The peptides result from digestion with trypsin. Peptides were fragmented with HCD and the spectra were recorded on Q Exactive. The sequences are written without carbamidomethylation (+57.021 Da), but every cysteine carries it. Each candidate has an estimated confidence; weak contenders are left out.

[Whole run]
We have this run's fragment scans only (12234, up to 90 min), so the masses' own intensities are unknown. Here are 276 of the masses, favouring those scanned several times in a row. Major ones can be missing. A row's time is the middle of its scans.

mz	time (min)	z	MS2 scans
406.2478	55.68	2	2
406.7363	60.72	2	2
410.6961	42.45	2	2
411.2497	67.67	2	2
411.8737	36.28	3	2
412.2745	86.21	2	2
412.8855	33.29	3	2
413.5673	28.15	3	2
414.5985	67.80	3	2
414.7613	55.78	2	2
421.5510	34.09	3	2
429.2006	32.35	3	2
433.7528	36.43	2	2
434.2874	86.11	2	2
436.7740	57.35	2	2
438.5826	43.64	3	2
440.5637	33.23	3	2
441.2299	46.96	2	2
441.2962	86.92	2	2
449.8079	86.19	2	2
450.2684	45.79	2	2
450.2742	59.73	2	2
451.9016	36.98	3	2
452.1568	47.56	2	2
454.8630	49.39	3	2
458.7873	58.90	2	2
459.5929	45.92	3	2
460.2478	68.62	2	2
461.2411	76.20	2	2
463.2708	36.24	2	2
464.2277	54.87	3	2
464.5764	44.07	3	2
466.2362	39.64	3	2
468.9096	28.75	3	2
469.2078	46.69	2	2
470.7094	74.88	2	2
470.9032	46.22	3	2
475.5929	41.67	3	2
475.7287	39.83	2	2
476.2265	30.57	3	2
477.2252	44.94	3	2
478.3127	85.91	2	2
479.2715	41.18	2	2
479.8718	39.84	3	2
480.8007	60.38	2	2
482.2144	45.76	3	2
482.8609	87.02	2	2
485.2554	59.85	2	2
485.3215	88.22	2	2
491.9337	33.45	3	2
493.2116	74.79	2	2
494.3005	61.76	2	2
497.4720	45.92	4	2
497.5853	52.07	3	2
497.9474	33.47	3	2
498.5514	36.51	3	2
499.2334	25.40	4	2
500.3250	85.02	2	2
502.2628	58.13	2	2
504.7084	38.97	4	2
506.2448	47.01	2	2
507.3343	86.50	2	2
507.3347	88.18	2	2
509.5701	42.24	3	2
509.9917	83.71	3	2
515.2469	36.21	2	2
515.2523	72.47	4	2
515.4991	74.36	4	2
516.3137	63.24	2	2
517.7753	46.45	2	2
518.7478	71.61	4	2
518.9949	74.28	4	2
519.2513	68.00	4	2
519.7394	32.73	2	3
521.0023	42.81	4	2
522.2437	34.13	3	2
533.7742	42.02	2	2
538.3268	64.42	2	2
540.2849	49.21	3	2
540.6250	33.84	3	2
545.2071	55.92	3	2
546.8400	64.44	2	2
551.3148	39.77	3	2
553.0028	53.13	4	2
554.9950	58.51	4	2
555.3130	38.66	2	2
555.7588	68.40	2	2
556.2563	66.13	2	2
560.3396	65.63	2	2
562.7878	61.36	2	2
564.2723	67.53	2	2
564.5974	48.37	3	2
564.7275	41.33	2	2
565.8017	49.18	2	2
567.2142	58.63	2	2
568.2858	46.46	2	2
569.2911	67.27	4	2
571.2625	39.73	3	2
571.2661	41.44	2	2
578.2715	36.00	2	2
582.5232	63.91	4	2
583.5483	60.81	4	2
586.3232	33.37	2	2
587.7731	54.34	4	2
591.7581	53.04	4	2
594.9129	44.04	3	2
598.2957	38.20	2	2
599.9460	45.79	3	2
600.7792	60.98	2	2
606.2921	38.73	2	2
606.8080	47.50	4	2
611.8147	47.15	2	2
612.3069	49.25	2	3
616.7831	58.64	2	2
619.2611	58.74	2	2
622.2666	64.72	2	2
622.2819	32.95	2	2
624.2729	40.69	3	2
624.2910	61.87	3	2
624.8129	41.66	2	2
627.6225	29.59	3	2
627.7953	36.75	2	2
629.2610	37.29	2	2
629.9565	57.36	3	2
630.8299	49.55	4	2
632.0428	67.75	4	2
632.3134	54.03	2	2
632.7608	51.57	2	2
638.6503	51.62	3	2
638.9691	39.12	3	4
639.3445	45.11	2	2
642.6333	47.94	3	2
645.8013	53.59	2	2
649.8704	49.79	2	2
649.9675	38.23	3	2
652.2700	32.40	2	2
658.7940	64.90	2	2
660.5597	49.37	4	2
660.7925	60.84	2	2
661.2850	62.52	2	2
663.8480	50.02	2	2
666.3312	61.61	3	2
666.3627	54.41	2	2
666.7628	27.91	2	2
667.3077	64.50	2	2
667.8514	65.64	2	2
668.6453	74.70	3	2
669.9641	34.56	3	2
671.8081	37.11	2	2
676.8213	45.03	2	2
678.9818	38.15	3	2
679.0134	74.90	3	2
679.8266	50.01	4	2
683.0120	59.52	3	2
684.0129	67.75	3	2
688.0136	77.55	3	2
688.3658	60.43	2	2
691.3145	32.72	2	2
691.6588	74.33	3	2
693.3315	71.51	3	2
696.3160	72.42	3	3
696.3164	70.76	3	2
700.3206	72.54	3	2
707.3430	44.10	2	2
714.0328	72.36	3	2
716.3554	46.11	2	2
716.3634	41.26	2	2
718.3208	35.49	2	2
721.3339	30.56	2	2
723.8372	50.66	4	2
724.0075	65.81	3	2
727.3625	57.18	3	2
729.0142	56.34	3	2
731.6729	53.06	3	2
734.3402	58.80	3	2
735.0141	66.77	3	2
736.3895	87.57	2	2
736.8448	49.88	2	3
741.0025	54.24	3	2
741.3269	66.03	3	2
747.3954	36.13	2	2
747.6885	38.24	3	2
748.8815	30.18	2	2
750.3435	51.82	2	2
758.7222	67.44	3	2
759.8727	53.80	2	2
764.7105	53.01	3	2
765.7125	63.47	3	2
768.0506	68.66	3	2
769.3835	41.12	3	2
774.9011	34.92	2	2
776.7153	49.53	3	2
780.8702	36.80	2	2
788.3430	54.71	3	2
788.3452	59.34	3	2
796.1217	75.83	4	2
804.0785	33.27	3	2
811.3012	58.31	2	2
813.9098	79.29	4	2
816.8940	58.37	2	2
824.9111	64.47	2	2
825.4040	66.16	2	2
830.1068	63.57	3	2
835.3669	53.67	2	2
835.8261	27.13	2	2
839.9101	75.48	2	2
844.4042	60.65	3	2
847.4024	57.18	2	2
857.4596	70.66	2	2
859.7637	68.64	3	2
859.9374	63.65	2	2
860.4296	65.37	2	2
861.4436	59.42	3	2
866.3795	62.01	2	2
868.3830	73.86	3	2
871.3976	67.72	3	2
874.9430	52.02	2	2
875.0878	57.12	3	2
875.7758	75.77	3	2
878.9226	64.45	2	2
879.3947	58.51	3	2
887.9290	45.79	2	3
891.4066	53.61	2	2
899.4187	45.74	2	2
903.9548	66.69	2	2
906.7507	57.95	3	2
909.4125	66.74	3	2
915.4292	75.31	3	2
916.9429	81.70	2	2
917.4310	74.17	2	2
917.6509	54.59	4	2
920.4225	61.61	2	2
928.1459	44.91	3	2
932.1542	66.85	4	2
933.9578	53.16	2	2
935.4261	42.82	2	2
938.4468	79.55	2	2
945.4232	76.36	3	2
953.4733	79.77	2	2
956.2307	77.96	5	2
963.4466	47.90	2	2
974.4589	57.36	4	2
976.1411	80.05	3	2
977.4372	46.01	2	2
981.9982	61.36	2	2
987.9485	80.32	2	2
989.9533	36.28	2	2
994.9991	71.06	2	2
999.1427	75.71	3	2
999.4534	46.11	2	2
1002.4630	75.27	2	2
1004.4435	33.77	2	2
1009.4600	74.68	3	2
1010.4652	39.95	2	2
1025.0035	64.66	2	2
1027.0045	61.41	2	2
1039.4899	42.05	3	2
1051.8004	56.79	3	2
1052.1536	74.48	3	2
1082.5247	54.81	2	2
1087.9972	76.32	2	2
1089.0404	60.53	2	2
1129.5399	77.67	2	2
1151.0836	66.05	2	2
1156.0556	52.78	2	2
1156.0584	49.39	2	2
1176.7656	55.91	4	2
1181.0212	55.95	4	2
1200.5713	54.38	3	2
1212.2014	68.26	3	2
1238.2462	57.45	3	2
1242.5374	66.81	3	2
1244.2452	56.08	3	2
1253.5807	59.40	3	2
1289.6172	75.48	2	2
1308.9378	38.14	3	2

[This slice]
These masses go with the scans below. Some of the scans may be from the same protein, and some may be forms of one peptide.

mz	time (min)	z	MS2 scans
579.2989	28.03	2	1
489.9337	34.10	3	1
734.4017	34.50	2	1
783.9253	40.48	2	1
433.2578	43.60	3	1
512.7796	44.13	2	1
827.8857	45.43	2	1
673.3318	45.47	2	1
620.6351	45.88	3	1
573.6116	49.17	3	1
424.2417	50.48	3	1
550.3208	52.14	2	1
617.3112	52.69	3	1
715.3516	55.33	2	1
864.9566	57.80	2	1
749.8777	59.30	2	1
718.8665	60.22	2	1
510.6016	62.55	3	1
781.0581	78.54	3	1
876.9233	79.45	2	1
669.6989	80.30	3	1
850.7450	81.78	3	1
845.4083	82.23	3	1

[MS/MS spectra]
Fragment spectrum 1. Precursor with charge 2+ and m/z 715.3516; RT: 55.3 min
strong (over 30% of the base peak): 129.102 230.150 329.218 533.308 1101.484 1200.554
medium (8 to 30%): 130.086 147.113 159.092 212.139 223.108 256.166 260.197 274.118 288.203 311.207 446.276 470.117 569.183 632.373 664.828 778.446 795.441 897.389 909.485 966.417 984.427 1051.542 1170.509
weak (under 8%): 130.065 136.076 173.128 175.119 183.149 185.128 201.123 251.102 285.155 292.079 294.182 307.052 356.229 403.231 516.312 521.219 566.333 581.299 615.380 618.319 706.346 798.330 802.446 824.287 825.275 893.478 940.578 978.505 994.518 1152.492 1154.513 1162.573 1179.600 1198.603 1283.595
Best candidate: SYQGTDYVIDLR
Confidence in the match: 0.99
Fragment assignments: 175.119 = y1 +R | 288.203 = y2 +L | 403.231 = y3 +D | 516.312 = y4 +I | 615.380 = y5 +V | 778.446 = y6 +Y | 893.478 = y7 +D | 994.518 = y8 +T | 1051.542 = y9 +G | 1179.600 = y10 +Q | 251.102 = b2 +SY | 1162.573 = y10-NH3 | 581.299 = y10-H2O++ | 223.108 = a2 | 706.346 = parent-H2O++ | 136.076 = Y immonium

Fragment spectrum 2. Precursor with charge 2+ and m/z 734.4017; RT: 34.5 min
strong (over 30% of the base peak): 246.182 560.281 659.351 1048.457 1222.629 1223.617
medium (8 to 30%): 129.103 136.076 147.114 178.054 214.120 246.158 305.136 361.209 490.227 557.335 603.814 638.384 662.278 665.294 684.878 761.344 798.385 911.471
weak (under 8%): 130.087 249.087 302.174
Best candidate: VNEQGNRIPVDVK
Confidence in the match: 0.99
Fragment assignments: 147.114 = y1 +K | 246.182 = y2 +V | 361.209 = y3 +D | 557.335 = y5 +PV | 684.878 = y12++ | 214.120 = b2 +VN | 798.385 = b7 | 911.471 = b8 +I | 1222.629 = b11 +PVD | 129.103 = y1-H2O | 130.087 = y1-NH3

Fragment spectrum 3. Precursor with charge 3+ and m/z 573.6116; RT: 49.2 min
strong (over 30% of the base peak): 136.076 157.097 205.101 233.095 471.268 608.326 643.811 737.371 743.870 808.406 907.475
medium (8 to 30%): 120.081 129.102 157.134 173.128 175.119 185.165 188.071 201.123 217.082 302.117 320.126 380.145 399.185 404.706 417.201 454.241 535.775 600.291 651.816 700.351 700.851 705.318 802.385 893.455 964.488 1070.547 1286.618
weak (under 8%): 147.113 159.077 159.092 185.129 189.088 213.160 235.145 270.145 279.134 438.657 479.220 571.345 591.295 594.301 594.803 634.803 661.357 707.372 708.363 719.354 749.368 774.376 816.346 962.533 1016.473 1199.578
Best candidate: TMSLSEYVAEHPAQR
Confidence in the match: 0.99
Fragment assignments: 175.119 = y1 +R | 471.268 = y4 +PAQ | 608.326 = y5 +H | 737.371 = y6 +E | 808.406 = y7 +A | 404.706 = y7++ | 907.475 = y8 +V | 454.241 = y8++ | 1070.547 = y9 +Y | 535.775 = y9++ | 1199.578 = y10 +E | 600.291 = y10++ | 1286.618 = y11 +S | 643.811 = y11++ | 700.351 = y12++ +L | 743.870 = y13++ +S | 233.095 = b2 +TM | 320.126 = b3 +S | 591.295 = y5-NH3 | 719.354 = y6-H2O | 634.803 = y11-H2O++ | 302.117 = b3-H2O | 205.101 = a2 | 173.128 = internal SL-CO | 189.088 = internal SE-CO | 201.123 = internal SL | 217.082 = internal SE | 380.145 = internal SEY | 417.201 = internal SLSE | 136.076 = Y immonium | 700.851 = y12++ isotope

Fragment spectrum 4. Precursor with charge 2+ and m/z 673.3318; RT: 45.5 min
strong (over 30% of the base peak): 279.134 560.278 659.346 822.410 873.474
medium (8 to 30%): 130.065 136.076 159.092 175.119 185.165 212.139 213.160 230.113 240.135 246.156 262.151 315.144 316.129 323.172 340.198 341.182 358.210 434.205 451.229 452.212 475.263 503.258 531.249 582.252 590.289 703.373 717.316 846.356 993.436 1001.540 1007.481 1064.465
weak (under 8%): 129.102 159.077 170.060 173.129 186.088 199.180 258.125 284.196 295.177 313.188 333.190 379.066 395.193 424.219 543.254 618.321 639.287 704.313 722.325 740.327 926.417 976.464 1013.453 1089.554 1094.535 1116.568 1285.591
Best candidate: SAADQGLLDAASAR
Confidence in the match: 0.90
Fragment assignments: 175.119 = y1 +R | 246.156 = y2 +A | 333.190 = y3 +S | 475.263 = y5 +AA | 590.289 = y6 +D | 703.373 = y7 +L | 873.474 = y9 +GL | 1001.540 = y10 +Q | 1116.568 = y11 +D | 159.077 = b2 +SA | 230.113 = b3 +A

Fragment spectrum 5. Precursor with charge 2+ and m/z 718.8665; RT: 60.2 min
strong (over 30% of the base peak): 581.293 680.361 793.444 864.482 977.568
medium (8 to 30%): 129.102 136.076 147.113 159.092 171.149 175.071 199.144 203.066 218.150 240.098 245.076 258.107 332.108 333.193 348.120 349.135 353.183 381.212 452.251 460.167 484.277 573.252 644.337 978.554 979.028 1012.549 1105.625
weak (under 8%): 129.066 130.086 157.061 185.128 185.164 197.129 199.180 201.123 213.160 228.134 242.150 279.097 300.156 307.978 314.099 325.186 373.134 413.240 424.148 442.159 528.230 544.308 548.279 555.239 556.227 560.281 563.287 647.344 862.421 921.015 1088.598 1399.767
Best candidate: SDEQLALVEAYAK
Confidence in the match: 0.99
Fragment assignments: 147.113 = y1 +K | 218.150 = y2 +A | 381.212 = y3 +Y | 452.251 = y4 +A | 581.293 = y5 +E | 680.361 = y6 +V | 793.444 = y7 +L | 864.482 = y8 +A | 977.568 = y9 +L | 1105.625 = y10 +Q | 203.066 = b2 +SD | 332.108 = b3 +E | 460.167 = b4 +Q | 573.252 = b5 +L | 129.102 = y1-H2O | 130.086 = y1-NH3 | 201.123 = y2-NH3 | 563.287 = y5-H2O | 1088.598 = y10-NH3 | 544.308 = y10-H2O++ | 314.099 = b3-H2O | 442.159 = b4-H2O | 555.239 = b5-H2O | 556.227 = b5-NH3 | 175.071 = a2 | 185.128 = internal LA | 185.164 = internal LV-CO | 213.160 = internal LV | 240.098 = internal EQ-H2O | 242.150 = internal QL | 245.076 = internal DE | 258.107 = internal EQ | 300.156 = internal VEA | 373.134 = internal DEQ | 413.240 = internal ALVE | 136.076 = Y immonium

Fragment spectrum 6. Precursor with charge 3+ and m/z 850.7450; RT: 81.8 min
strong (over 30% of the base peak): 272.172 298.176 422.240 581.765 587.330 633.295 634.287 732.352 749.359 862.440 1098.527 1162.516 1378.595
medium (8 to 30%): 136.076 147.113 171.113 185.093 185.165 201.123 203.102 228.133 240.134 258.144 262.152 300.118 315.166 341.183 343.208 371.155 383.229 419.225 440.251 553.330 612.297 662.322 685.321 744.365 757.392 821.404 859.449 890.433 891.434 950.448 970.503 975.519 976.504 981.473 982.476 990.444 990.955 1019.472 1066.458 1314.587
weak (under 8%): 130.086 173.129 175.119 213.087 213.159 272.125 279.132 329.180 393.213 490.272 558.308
Best candidate: TTILEVMAEAIDTPDEM(+15.99)SPFAPR
Confidence in the match: 0.99
Fragment assignments: 175.119 = y1 +R | 272.172 = y2 +P | 343.208 = y3 +A | 490.272 = y4 +F | 587.330 = y5 +P | 821.404 = y7 +M(+15.99)S | 950.448 = y8 +E | 1162.516 = y10 +PD | 581.765 = y10++ | 1378.595 = y12 +DT | 203.102 = b2 +TT | 558.308 = b5 +ILE | 859.449 = b8 +VMA | 1098.527 = y10-CH4SO | 1314.587 = y12-CH4SO | 185.093 = b2-H2O | 298.176 = b3-H2O | 970.503 = b9-H2O | 272.125 = internal AEA

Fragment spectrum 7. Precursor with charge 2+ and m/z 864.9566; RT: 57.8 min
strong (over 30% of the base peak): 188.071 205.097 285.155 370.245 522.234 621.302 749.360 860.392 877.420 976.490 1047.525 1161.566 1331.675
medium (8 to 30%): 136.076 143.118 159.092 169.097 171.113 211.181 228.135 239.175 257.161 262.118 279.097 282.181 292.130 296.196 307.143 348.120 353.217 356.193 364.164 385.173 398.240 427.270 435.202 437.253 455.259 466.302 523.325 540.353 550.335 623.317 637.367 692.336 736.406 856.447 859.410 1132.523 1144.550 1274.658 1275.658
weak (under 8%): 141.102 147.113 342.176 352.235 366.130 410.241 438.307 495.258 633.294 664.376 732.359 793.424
Best candidate: GIGGLGINAVQGAVSAGCK
Confidence in the match: 0.99
Fragment assignments: 147.113 = y1 +K | 307.143 = y2 +C | 364.164 = y3 +G | 435.202 = y4 +A | 522.234 = y5 +S | 621.302 = y6 +V | 692.336 = y7 +A | 749.360 = y8 +G | 877.420 = y9 +Q | 976.490 = y10 +V | 1047.525 = y11 +A | 1161.566 = y12 +N | 1274.658 = y13 +I | 1331.675 = y14 +G | 171.113 = b2 +GI | 228.135 = b3 +G | 285.155 = b4 +G | 398.240 = b5 +L | 455.259 = b6 +G | 859.410 = y9-H2O | 860.392 = y9-NH3 | 1144.550 = y12-NH3 | 437.253 = b6-H2O | 550.335 = b7-H2O | 664.376 = b8-H2O | 143.118 = a2 | 257.161 = a4 | 370.245 = a5 | 427.270 = a6 | 856.447 = parent-NH3++ | 356.193 = internal GINA | 1275.658 = y13 isotope

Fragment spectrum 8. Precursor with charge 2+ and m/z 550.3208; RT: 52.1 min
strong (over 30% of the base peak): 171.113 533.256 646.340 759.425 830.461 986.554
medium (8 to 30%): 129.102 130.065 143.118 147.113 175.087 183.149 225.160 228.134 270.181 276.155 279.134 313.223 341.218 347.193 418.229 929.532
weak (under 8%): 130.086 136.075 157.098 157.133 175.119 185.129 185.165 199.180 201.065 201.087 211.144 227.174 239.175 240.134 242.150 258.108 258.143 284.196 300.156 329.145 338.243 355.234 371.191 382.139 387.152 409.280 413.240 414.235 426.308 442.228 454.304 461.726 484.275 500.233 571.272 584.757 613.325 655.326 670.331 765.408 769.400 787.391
Best candidate: IGVAIIDAAEK
Confidence in the match: 0.99
Fragment assignments: 147.113 = y1 +K | 276.155 = y2 +E | 347.193 = y3 +A | 418.229 = y4 +A | 533.256 = y5 +D | 646.340 = y6 +I | 759.425 = y7 +I | 830.461 = y8 +A | 929.532 = y9 +V | 986.554 = y10 +G | 171.113 = b2 +IG | 270.181 = b3 +V | 341.218 = b4 +A | 454.304 = b5 +I | 129.102 = y1-H2O | 130.086 = y1-NH3 | 258.143 = y2-H2O | 143.118 = a2 | 313.223 = a4 | 426.308 = a5 | 157.098 = internal GV | 157.133 = internal AI-CO | 185.129 = internal AI | 199.180 = internal II-CO | 201.087 = internal AE | 227.174 = internal II | 228.134 = internal GVA | 258.108 = internal DAA | 284.196 = internal VAI | 300.156 = internal IDA | 371.191 = internal IDAA | 387.152 = internal DAAE | 413.240 = internal AIID

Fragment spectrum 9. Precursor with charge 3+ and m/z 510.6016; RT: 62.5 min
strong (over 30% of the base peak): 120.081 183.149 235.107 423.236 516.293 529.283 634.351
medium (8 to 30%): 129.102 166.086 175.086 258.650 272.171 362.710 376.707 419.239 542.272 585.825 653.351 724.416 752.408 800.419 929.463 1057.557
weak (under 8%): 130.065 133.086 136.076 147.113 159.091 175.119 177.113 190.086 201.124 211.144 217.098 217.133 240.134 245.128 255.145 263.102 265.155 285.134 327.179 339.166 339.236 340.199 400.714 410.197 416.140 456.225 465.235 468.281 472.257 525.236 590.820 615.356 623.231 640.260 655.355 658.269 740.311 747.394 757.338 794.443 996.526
Best candidate: DFPIKEFHPFPR
Confidence in the match: 0.99
Fragment assignments: 175.119 = y1 +R | 272.171 = y2 +P | 419.239 = y3 +F | 516.293 = y4 +P | 258.650 = y4++ | 653.351 = y5 +H | 327.179 = y5++ | 800.419 = y6 +F | 400.714 = y6++ | 929.463 = y7 +E | 465.235 = y7++ | 1057.557 = y8 +K | 529.283 = y8++ | 585.825 = y9++ +I | 634.351 = y10++ +P | 423.236 = y10+++ | 472.257 = y11+++ +F | 263.102 = b2 +DF | 255.145 = y2-NH3 | 456.225 = y7-H2O++ | 235.107 = a2 | 183.149 = internal PI-CO | 211.144 = internal PI | 217.133 = internal FP-CO | 245.128 = internal FP | 285.134 = internal FH | 468.281 = internal PIKE | 542.272 = internal KEFH | 752.408 = internal PIKEFH | 120.081 = F immonium

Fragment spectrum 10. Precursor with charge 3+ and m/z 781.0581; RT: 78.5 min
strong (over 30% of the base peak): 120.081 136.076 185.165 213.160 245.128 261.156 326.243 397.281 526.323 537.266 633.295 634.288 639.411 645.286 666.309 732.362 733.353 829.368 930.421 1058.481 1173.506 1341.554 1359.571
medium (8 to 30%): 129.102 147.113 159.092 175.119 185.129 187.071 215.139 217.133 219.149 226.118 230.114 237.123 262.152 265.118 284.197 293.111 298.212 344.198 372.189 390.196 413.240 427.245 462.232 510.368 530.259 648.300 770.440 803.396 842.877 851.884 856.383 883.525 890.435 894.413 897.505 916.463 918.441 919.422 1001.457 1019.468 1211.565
Best candidate: VIIALEPFVGEDGATYEFENK
Confidence in the match: 0.99
Fragment assignments: 147.113 = y1 +K | 261.156 = y2 +N | 390.196 = y3 +E | 537.266 = y4 +F | 666.309 = y5 +E | 829.368 = y6 +Y | 930.421 = y7 +T | 1001.457 = y8 +A | 1058.481 = y9 +G | 1173.506 = y10 +D | 1359.571 = y12 +GE | 851.884 = y15++ +PFV | 213.160 = b2 +VI | 326.243 = b3 +I | 397.281 = b4 +A | 510.368 = b5 +L | 639.411 = b6 +E | 883.525 = b8 +PF | 129.102 = y1-H2O | 372.189 = y3-H2O | 648.300 = y5-H2O | 1341.554 = y12-H2O | 842.877 = y15-H2O++ | 185.165 = a2 | 185.129 = internal IA | 187.071 = internal GE | 217.133 = internal PF-CO | 230.114 = internal GAT | 237.123 = internal TY-CO | 245.128 = internal PF | 265.118 = internal TY | 293.111 = internal YE | 298.212 = internal IIA | 344.198 = internal PFV | 530.259 = internal PFVGE | 645.286 = internal PFVGED | 120.081 = F immonium | 136.076 = Y immonium

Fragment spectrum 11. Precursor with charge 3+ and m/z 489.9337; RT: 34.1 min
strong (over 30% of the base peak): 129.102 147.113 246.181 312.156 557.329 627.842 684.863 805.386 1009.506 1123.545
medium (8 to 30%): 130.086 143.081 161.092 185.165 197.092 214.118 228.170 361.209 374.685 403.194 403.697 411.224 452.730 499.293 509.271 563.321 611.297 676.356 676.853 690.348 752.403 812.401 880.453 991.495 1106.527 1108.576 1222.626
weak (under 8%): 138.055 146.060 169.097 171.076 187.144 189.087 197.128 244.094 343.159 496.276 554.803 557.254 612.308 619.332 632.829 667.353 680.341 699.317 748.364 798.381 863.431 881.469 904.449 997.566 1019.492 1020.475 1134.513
The same neutral mass as scan 2, in a different charge state and at about the same time. Recurring here: scan 2's b2, b7, b11, y1, y2, y3, y5 and y12++.
Best candidate: VNEQGNRIPVDVK
Confidence in the match: 0.99
Fragment assignments: 147.113 = y1 +K | 246.181 = y2 +V | 361.209 = y3 +D | 557.329 = y5 +PV | 499.293 = y9++ | 563.321 = y10++ +Q | 627.842 = y11++ +E | 684.863 = y12++ +N | 214.118 = b2 +VN | 343.159 = b3 +E | 798.381 = b7 | 1222.626 = b11 | 129.102 = y1-H2O | 130.086 = y1-NH3 | 228.170 = y2-H2O | 554.803 = y10-NH3++ | 619.332 = y11-NH3++ | 676.356 = y12-NH3++ | 197.092 = b2-NH3 | 991.495 = b9-NH3 | 197.128 = internal PV | 244.094 = internal NE | 312.156 = internal PVD | 411.224 = internal PVDV | 676.853 = y12-NH3++ isotope

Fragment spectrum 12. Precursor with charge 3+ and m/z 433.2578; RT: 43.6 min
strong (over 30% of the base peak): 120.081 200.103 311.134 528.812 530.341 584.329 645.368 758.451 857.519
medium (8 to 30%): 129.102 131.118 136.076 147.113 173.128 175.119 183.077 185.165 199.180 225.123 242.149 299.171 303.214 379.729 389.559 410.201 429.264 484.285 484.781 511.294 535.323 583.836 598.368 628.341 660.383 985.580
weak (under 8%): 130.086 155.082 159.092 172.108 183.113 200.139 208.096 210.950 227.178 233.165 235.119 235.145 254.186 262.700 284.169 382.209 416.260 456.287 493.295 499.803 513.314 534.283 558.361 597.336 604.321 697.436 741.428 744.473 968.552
Best candidate: IQAQVLDNLKR
Confidence in the match: 0.99
Fragment assignments: 175.119 = y1 +R | 303.214 = y2 +K | 530.341 = y4 +NL | 645.368 = y5 +D | 758.451 = y6 +L | 379.729 = y6++ | 857.519 = y7 +V | 429.264 = y7++ | 985.580 = y8 +Q | 493.295 = y8++ | 528.812 = y9++ +A | 242.149 = b2 +IQ | 200.139 = y3-NH3++ | 513.314 = y4-NH3 | 628.341 = y5-NH3 | 741.428 = y6-NH3 | 968.552 = y8-NH3 | 484.285 = y8-H2O++ | 484.781 = y8-NH3++ | 583.836 = y10-H2O++ | 584.329 = y10-NH3++ | 225.123 = b2-NH3 | 172.108 = internal QA-CO | 200.103 = internal QA | 299.171 = internal AQV

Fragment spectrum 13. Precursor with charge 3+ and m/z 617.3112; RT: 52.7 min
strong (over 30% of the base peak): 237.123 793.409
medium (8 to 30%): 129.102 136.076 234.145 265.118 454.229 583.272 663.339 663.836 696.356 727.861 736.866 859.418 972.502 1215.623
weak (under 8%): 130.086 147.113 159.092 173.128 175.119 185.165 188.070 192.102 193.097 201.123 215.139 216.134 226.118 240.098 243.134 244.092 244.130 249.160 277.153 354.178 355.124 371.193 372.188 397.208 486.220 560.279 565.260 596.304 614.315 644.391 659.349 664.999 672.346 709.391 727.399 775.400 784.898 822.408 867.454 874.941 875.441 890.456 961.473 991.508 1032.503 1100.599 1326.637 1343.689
Best candidate: TYIEQDKLYLEGYSK
Confidence in the match: 0.99
Fragment assignments: 147.113 = y1 +K | 234.145 = y2 +S | 397.208 = y3 +Y | 454.229 = y4 +G | 583.272 = y5 +E | 696.356 = y6 +L | 859.418 = y7 +Y | 972.502 = y8 +L | 1100.599 = y9 +K | 1215.623 = y10 +D | 1343.689 = y11 +Q | 672.346 = y11++ | 736.866 = y12++ +E | 793.409 = y13++ +I | 874.941 = y14++ +Y | 265.118 = b2 +TY | 991.508 = b8 | 129.102 = y1-H2O | 130.086 = y1-NH3 | 216.134 = y2-H2O | 565.260 = y5-H2O | 663.339 = y11-H2O++ | 663.836 = y11-NH3++ | 727.861 = y12-H2O++ | 784.898 = y13-NH3++ | 237.123 = a2 | 215.139 = internal IE-CO | 243.134 = internal IE | 244.092 = internal QD | 244.130 = internal DK | 249.160 = internal YI-CO | 277.153 = internal YI | 371.193 = internal IEQ | 372.188 = internal QDK | 486.220 = internal IEQD | 136.076 = Y immonium | 875.441 = y14++ isotope

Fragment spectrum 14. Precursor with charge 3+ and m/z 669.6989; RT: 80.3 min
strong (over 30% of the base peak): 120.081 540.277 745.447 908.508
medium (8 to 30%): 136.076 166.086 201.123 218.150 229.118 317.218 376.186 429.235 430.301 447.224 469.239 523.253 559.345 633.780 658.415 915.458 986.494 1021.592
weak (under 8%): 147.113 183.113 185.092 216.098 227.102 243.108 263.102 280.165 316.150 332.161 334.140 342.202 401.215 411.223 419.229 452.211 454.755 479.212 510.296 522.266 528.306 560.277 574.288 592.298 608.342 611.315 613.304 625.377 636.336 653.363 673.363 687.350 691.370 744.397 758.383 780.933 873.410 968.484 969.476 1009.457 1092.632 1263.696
Best candidate: LDFAPSLGNAIYSVELVAK
Confidence in the match: 0.99
Fragment assignments: 147.113 = y1 +K | 218.150 = y2 +A | 317.218 = y3 +V | 430.301 = y4 +L | 559.345 = y5 +E | 658.415 = y6 +V | 745.447 = y7 +S | 908.508 = y8 +Y | 454.755 = y8++ | 1021.592 = y9 +I | 1092.632 = y10 +A | 1263.696 = y12 +GN | 780.933 = y15++ +PSL | 229.118 = b2 +LD | 376.186 = b3 +F | 447.224 = b4 +A | 744.397 = b7 +PSL | 915.458 = b9 +GN | 986.494 = b10 +A | 613.304 = b6-H2O | 968.484 = b10-H2O | 969.476 = b10-NH3 | 201.123 = a2 | 419.229 = a4 | 185.092 = internal PS | 243.108 = internal GNA | 263.102 = internal DF | 316.150 = internal SVE | 334.140 = internal DFA | 342.202 = internal VEL | 429.235 = internal SVEL | 469.239 = internal PSLGN | 479.212 = internal YSVE | 540.277 = internal PSLGNA | 120.081 = F immonium | 136.076 = Y immonium

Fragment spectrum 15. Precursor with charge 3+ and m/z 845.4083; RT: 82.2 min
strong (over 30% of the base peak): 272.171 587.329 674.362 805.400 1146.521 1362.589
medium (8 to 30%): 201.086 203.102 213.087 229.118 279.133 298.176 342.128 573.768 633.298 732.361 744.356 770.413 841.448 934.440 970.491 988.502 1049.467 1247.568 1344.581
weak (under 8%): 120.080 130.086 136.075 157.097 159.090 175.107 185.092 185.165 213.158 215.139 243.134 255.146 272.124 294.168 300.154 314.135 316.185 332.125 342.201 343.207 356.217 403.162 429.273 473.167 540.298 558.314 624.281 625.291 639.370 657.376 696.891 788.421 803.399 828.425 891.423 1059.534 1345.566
Compared with scan 6, the neutral mass is about 16.01 Da lighter. Recurring here: scan 6's b2, b5, y2, y3 and y5. Moved by the same mass, divided by the ion's charge: scan 6's y7 to 805.400, y8 to 934.440, y10 to 1146.521, y10++ to 573.768, y12 to 1362.589.
Best candidate: TTILEVMAEAIDTPDEMSPFAPR
Confidence in the match: 0.99
Fragment assignments: 272.171 = y2 +PR | 343.207 = y3 +A | 587.329 = y5 +PF | 294.168 = y5++ | 674.362 = y6 +S | 805.400 = y7 +M | 934.440 = y8 +E | 1049.467 = y9 +D | 1146.521 = y10 +P | 573.768 = y10++ | 1247.568 = y11 +T | 624.281 = y11++ | 1362.589 = y12 +D | 203.102 = b2 +TT | 316.185 = b3 +I | 429.273 = b4 +L | 558.314 = b5 +E | 657.376 = b6 +V | 788.421 = b7 +M | 988.502 = b9 +AE | 1059.534 = b10 +A | 255.146 = y2-NH3 | 1344.581 = y12-H2O | 1345.566 = y12-NH3 | 185.092 = b2-H2O | 298.176 = b3-H2O | 540.298 = b5-H2O | 639.370 = b6-H2O | 770.413 = b7-H2O | 841.448 = b8-H2O | 970.491 = b9-H2O | 175.107 = a2 | 201.086 = internal AE | 213.087 = internal PD | 215.139 = internal TI | 229.118 = internal EV | 243.134 = internal LE | 272.124 = internal AEA | 300.154 = internal AID | 314.135 = internal DTP | 332.125 = internal MAE | 342.128 = internal PDE | 342.201 = internal LEV | 356.217 = internal ILE | 403.162 = internal MAEA | 473.167 = internal PDEM | 120.080 = F immonium

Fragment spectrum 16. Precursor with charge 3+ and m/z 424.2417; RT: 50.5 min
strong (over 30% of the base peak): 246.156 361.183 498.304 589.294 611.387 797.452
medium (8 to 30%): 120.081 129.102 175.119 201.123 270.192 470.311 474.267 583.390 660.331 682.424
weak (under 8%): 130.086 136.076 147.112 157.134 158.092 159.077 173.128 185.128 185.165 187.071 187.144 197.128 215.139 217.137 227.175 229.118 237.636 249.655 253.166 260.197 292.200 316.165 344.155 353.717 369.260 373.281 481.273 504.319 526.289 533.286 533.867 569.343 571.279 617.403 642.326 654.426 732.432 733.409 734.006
Best candidate: IRVEIADIDAR
Confidence in the match: 0.99
Fragment assignments: 175.119 = y1 +R | 246.156 = y2 +A | 361.183 = y3 +D | 474.267 = y4 +I | 237.636 = y4++ | 589.294 = y5 +D | 660.331 = y6 +A | 270.192 = b2 +IR | 369.260 = b3 +V | 498.304 = b4 +E | 249.655 = b4++ | 611.387 = b5 +I | 682.424 = b6 +A | 797.452 = b7 +D | 158.092 = y1-NH3 | 344.155 = y3-NH3 | 571.279 = y5-H2O | 642.326 = y6-H2O | 253.166 = b2-NH3 | 481.273 = b4-NH3 | 470.311 = a4 | 583.390 = a5 | 654.426 = a6 | 157.134 = internal IA-CO | 159.077 = internal AD-CO | 185.128 = internal IA | 187.071 = internal AD | 201.123 = internal VE-CO | 229.118 = internal VE

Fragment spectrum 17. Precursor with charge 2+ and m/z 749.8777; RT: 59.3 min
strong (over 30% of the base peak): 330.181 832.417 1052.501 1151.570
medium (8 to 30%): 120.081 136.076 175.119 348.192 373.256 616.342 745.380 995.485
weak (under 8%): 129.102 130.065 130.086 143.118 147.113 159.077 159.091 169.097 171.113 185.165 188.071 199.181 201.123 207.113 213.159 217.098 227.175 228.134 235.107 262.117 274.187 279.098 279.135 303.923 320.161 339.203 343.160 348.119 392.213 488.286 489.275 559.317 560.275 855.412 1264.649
Best candidate: FSIVGYSEGADVVR
Confidence in the match: 0.99
Fragment assignments: 175.119 = y1 +R | 274.187 = y2 +V | 373.256 = y3 +V | 488.286 = y4 +D | 559.317 = y5 +A | 616.342 = y6 +G | 745.380 = y7 +E | 832.417 = y8 +S | 995.485 = y9 +Y | 1052.501 = y10 +G | 1151.570 = y11 +V | 1264.649 = y12 +I | 235.107 = b2 +FS | 348.192 = b3 +I | 217.098 = b2-H2O | 330.181 = b3-H2O | 207.113 = a2 | 185.165 = internal IV-CO | 201.123 = internal SI | 213.159 = internal IV | 320.161 = internal VGY | 343.160 = internal GADV | 120.081 = F immonium | 136.076 = Y immonium

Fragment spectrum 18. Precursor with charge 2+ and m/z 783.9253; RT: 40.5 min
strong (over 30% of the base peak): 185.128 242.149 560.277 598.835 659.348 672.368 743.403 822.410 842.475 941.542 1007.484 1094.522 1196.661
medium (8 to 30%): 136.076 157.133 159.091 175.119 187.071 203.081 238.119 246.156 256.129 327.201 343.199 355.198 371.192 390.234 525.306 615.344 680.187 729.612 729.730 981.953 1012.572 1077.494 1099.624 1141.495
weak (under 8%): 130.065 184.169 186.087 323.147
Best candidate: ALGEPSAVVAGPAGTAAK
Confidence in the match: 0.99
Fragment assignments: 390.234 = y4 | 615.344 = y7 +PAG | 672.368 = y8 +G | 743.403 = y9 +A | 842.475 = y10 +V | 941.542 = y11 +V | 1012.572 = y12 +A | 1196.661 = y14 +PS | 598.835 = y14++ | 185.128 = b2 +AL | 242.149 = b3 +G | 371.192 = b4 +E | 157.133 = a2 | 343.199 = a4 | 187.071 = internal GE | 238.119 = internal PSA-H2O | 256.129 = internal PSA | 327.201 = internal VVAG | 355.198 = internal PSAV | 525.306 = internal PSAVVA

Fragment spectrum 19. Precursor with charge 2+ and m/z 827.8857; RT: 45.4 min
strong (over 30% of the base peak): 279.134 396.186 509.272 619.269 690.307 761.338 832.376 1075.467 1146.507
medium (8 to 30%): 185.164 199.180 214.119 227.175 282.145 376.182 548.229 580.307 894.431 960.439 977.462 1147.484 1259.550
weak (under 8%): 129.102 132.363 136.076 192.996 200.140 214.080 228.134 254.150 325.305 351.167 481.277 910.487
Best candidate: (-17.03)-QAVNLADQAAAAGDNDK
Confidence in the match: 0.99
Fragment assignments: 376.182 = y3 +NDK | 548.229 = y5 +GD | 619.269 = y6 +A | 690.307 = y7 +A | 761.338 = y8 +A | 832.376 = y9 +A | 960.439 = y10 +Q | 1075.467 = y11 +D | 1146.507 = y12 +A | 282.145 = b3 +(-17.03)-QAV | 396.186 = b4 +N | 509.272 = b5 +L | 580.307 = b6 +A | 894.431 = b9 +DQA | 129.102 = y1-H2O | 254.150 = a3 | 481.277 = a5 | 200.140 = internal NL-CO | 214.119 = internal VN | 228.134 = internal NL

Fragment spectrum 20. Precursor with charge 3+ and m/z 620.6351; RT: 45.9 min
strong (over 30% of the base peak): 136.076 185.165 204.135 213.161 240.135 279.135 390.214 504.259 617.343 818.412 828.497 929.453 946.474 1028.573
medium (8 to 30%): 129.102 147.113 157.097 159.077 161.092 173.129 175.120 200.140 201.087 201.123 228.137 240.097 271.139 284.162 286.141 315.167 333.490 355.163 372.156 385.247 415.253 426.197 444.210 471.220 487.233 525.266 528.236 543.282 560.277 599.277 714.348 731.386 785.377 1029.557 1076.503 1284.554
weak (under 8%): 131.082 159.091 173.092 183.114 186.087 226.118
Best candidate: ASVGEVGNAEQSNINWGK
Confidence in the match: 0.99
Fragment assignments: 147.113 = y1 +K | 204.135 = y2 +G | 390.214 = y3 +W | 504.259 = y4 +N | 617.343 = y5 +I | 731.386 = y6 +N | 818.412 = y7 +S | 946.474 = y8 +Q | 159.077 = b2 +AS | 315.167 = b4 +VG | 444.210 = b5 +E | 543.282 = b6 +V | 714.348 = b8 +GN | 785.377 = b9 +A | 129.102 = y1-H2O | 487.233 = y4-NH3 | 929.453 = y8-NH3 | 240.135 = b3-H2O | 426.197 = b5-H2O | 525.266 = b6-H2O | 131.082 = a2 | 157.097 = internal VG | 173.092 = internal AE-CO | 186.087 = internal NA | 200.140 = internal NI-CO | 201.087 = internal AE | 228.137 = internal NI | 271.139 = internal VGN | 286.141 = internal VGE | 159.091 = W immonium

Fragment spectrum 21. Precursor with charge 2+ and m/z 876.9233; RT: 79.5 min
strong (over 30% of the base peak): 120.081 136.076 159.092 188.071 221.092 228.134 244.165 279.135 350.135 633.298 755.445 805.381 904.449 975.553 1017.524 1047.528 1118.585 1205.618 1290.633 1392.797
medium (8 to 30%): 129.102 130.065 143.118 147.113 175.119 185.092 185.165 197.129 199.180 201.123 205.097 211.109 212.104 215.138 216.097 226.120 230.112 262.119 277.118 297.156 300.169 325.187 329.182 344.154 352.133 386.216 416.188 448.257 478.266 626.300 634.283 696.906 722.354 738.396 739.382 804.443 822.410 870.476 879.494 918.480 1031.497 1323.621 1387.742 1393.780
Best candidate: YGELGWENGWLGFPK
Confidence in the match: 0.99
Fragment assignments: 147.113 = y1 +K | 244.165 = y2 +P | 448.257 = y4 +GF | 804.443 = y7 +GWL | 918.480 = y8 +N | 1047.528 = y9 +E | 1290.633 = y11 +GW | 221.092 = b2 +YG | 350.135 = b3 +E | 129.102 = y1-H2O | 120.081 = F immonium | 136.076 = Y immonium | 159.092 = W immonium

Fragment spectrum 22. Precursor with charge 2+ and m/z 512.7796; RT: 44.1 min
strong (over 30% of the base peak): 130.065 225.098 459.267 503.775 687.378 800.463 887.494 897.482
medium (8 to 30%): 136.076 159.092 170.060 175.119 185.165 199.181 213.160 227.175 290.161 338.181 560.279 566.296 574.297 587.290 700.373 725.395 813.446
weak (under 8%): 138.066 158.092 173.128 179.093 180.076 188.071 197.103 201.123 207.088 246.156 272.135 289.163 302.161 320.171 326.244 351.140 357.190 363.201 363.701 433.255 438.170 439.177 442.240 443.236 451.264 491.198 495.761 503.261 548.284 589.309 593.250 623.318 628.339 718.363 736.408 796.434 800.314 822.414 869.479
Best candidate: HSLLDGINR
Confidence in the match: 0.99
Fragment assignments: 175.119 = y1 +R | 289.163 = y2 +N | 459.267 = y4 +GI | 574.297 = y5 +D | 687.378 = y6 +L | 800.463 = y7 +L | 887.494 = y8 +S | 225.098 = b2 +HS | 338.181 = b3 +L | 451.264 = b4 +L | 566.296 = b5 +D | 623.318 = b6 +G | 736.408 = b7 +I | 158.092 = y1-NH3 | 272.135 = y2-NH3 | 442.240 = y4-NH3 | 869.479 = y8-H2O | 207.088 = b2-H2O | 320.171 = b3-H2O | 433.255 = b4-H2O | 548.284 = b5-H2O | 197.103 = a2 | 503.775 = parent-H2O++ | 173.128 = internal SL-CO | 199.181 = internal LL-CO | 201.123 = internal SL | 227.175 = internal LL

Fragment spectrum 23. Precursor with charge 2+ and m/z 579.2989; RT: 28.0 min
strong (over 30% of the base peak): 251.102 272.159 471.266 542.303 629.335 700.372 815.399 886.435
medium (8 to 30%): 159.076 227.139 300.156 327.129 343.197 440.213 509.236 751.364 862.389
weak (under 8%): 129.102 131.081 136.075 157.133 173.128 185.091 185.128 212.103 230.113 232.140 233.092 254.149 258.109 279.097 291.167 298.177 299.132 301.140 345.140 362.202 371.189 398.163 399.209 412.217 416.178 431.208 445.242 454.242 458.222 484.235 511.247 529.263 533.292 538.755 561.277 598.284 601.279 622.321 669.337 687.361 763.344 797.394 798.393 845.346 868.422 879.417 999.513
Best candidate: SALADASAPAAGR
Confidence in the match: 0.99
Fragment assignments: 232.140 = y2 +GR | 471.266 = y5 +PAA | 542.303 = y6 +A | 629.335 = y7 +S | 700.372 = y8 +A | 815.399 = y9 +D | 886.435 = y10 +A | 999.513 = y11 +L | 159.076 = b2 +SA | 272.159 = b3 +L | 343.197 = b4 +A | 458.222 = b5 +D | 529.263 = b6 +A | 454.242 = y5-NH3 | 797.394 = y9-H2O | 868.422 = y10-H2O | 254.149 = b3-H2O | 440.213 = b5-H2O | 511.247 = b6-H2O | 598.284 = b7-H2O | 131.081 = a2 | 157.133 = internal AL-CO | 185.128 = internal AL | 212.103 = internal ASA-H2O | 230.113 = internal ASA | 258.109 = internal ADA | 300.156 = internal LAD | 345.140 = internal ADAS | 371.189 = internal ALAD

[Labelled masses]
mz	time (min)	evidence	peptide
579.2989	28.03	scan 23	SALADASAPAAGR
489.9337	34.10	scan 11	VNEQGNRIPVDVK
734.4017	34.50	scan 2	VNEQGNRIPVDVK
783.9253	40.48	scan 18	ALGEPSAVVAGPAGTAAK
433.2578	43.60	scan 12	IQAQVLDNLKR
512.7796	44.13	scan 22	HSLLDGINR
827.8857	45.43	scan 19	(-17.03)-QAVNLADQAAAAGDNDK
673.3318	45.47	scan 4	SAADQGLLDAASAR
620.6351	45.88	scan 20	ASVGEVGNAEQSNINWGK
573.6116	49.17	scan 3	TMSLSEYVAEHPAQR
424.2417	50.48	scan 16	IRVEIADIDAR
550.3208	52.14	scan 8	IGVAIIDAAEK
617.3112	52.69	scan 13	TYIEQDKLYLEGYSK
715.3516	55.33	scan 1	SYQGTDYVIDLR
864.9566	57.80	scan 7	GIGGLGINAVQGAVSAGCK
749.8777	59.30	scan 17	FSIVGYSEGADVVR
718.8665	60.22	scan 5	SDEQLALVEAYAK
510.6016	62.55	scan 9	DFPIKEFHPFPR
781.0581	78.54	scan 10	VIIALEPFVGEDGATYEFENK
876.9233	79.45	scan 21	YGELGWENGWLGFPK
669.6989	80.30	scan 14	LDFAPSLGNAIYSVELVAK
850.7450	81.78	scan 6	TTILEVMAEAIDTPDEM(+15.99)SPFAPR
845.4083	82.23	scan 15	TTILEVMAEAIDTPDEMSPFAPR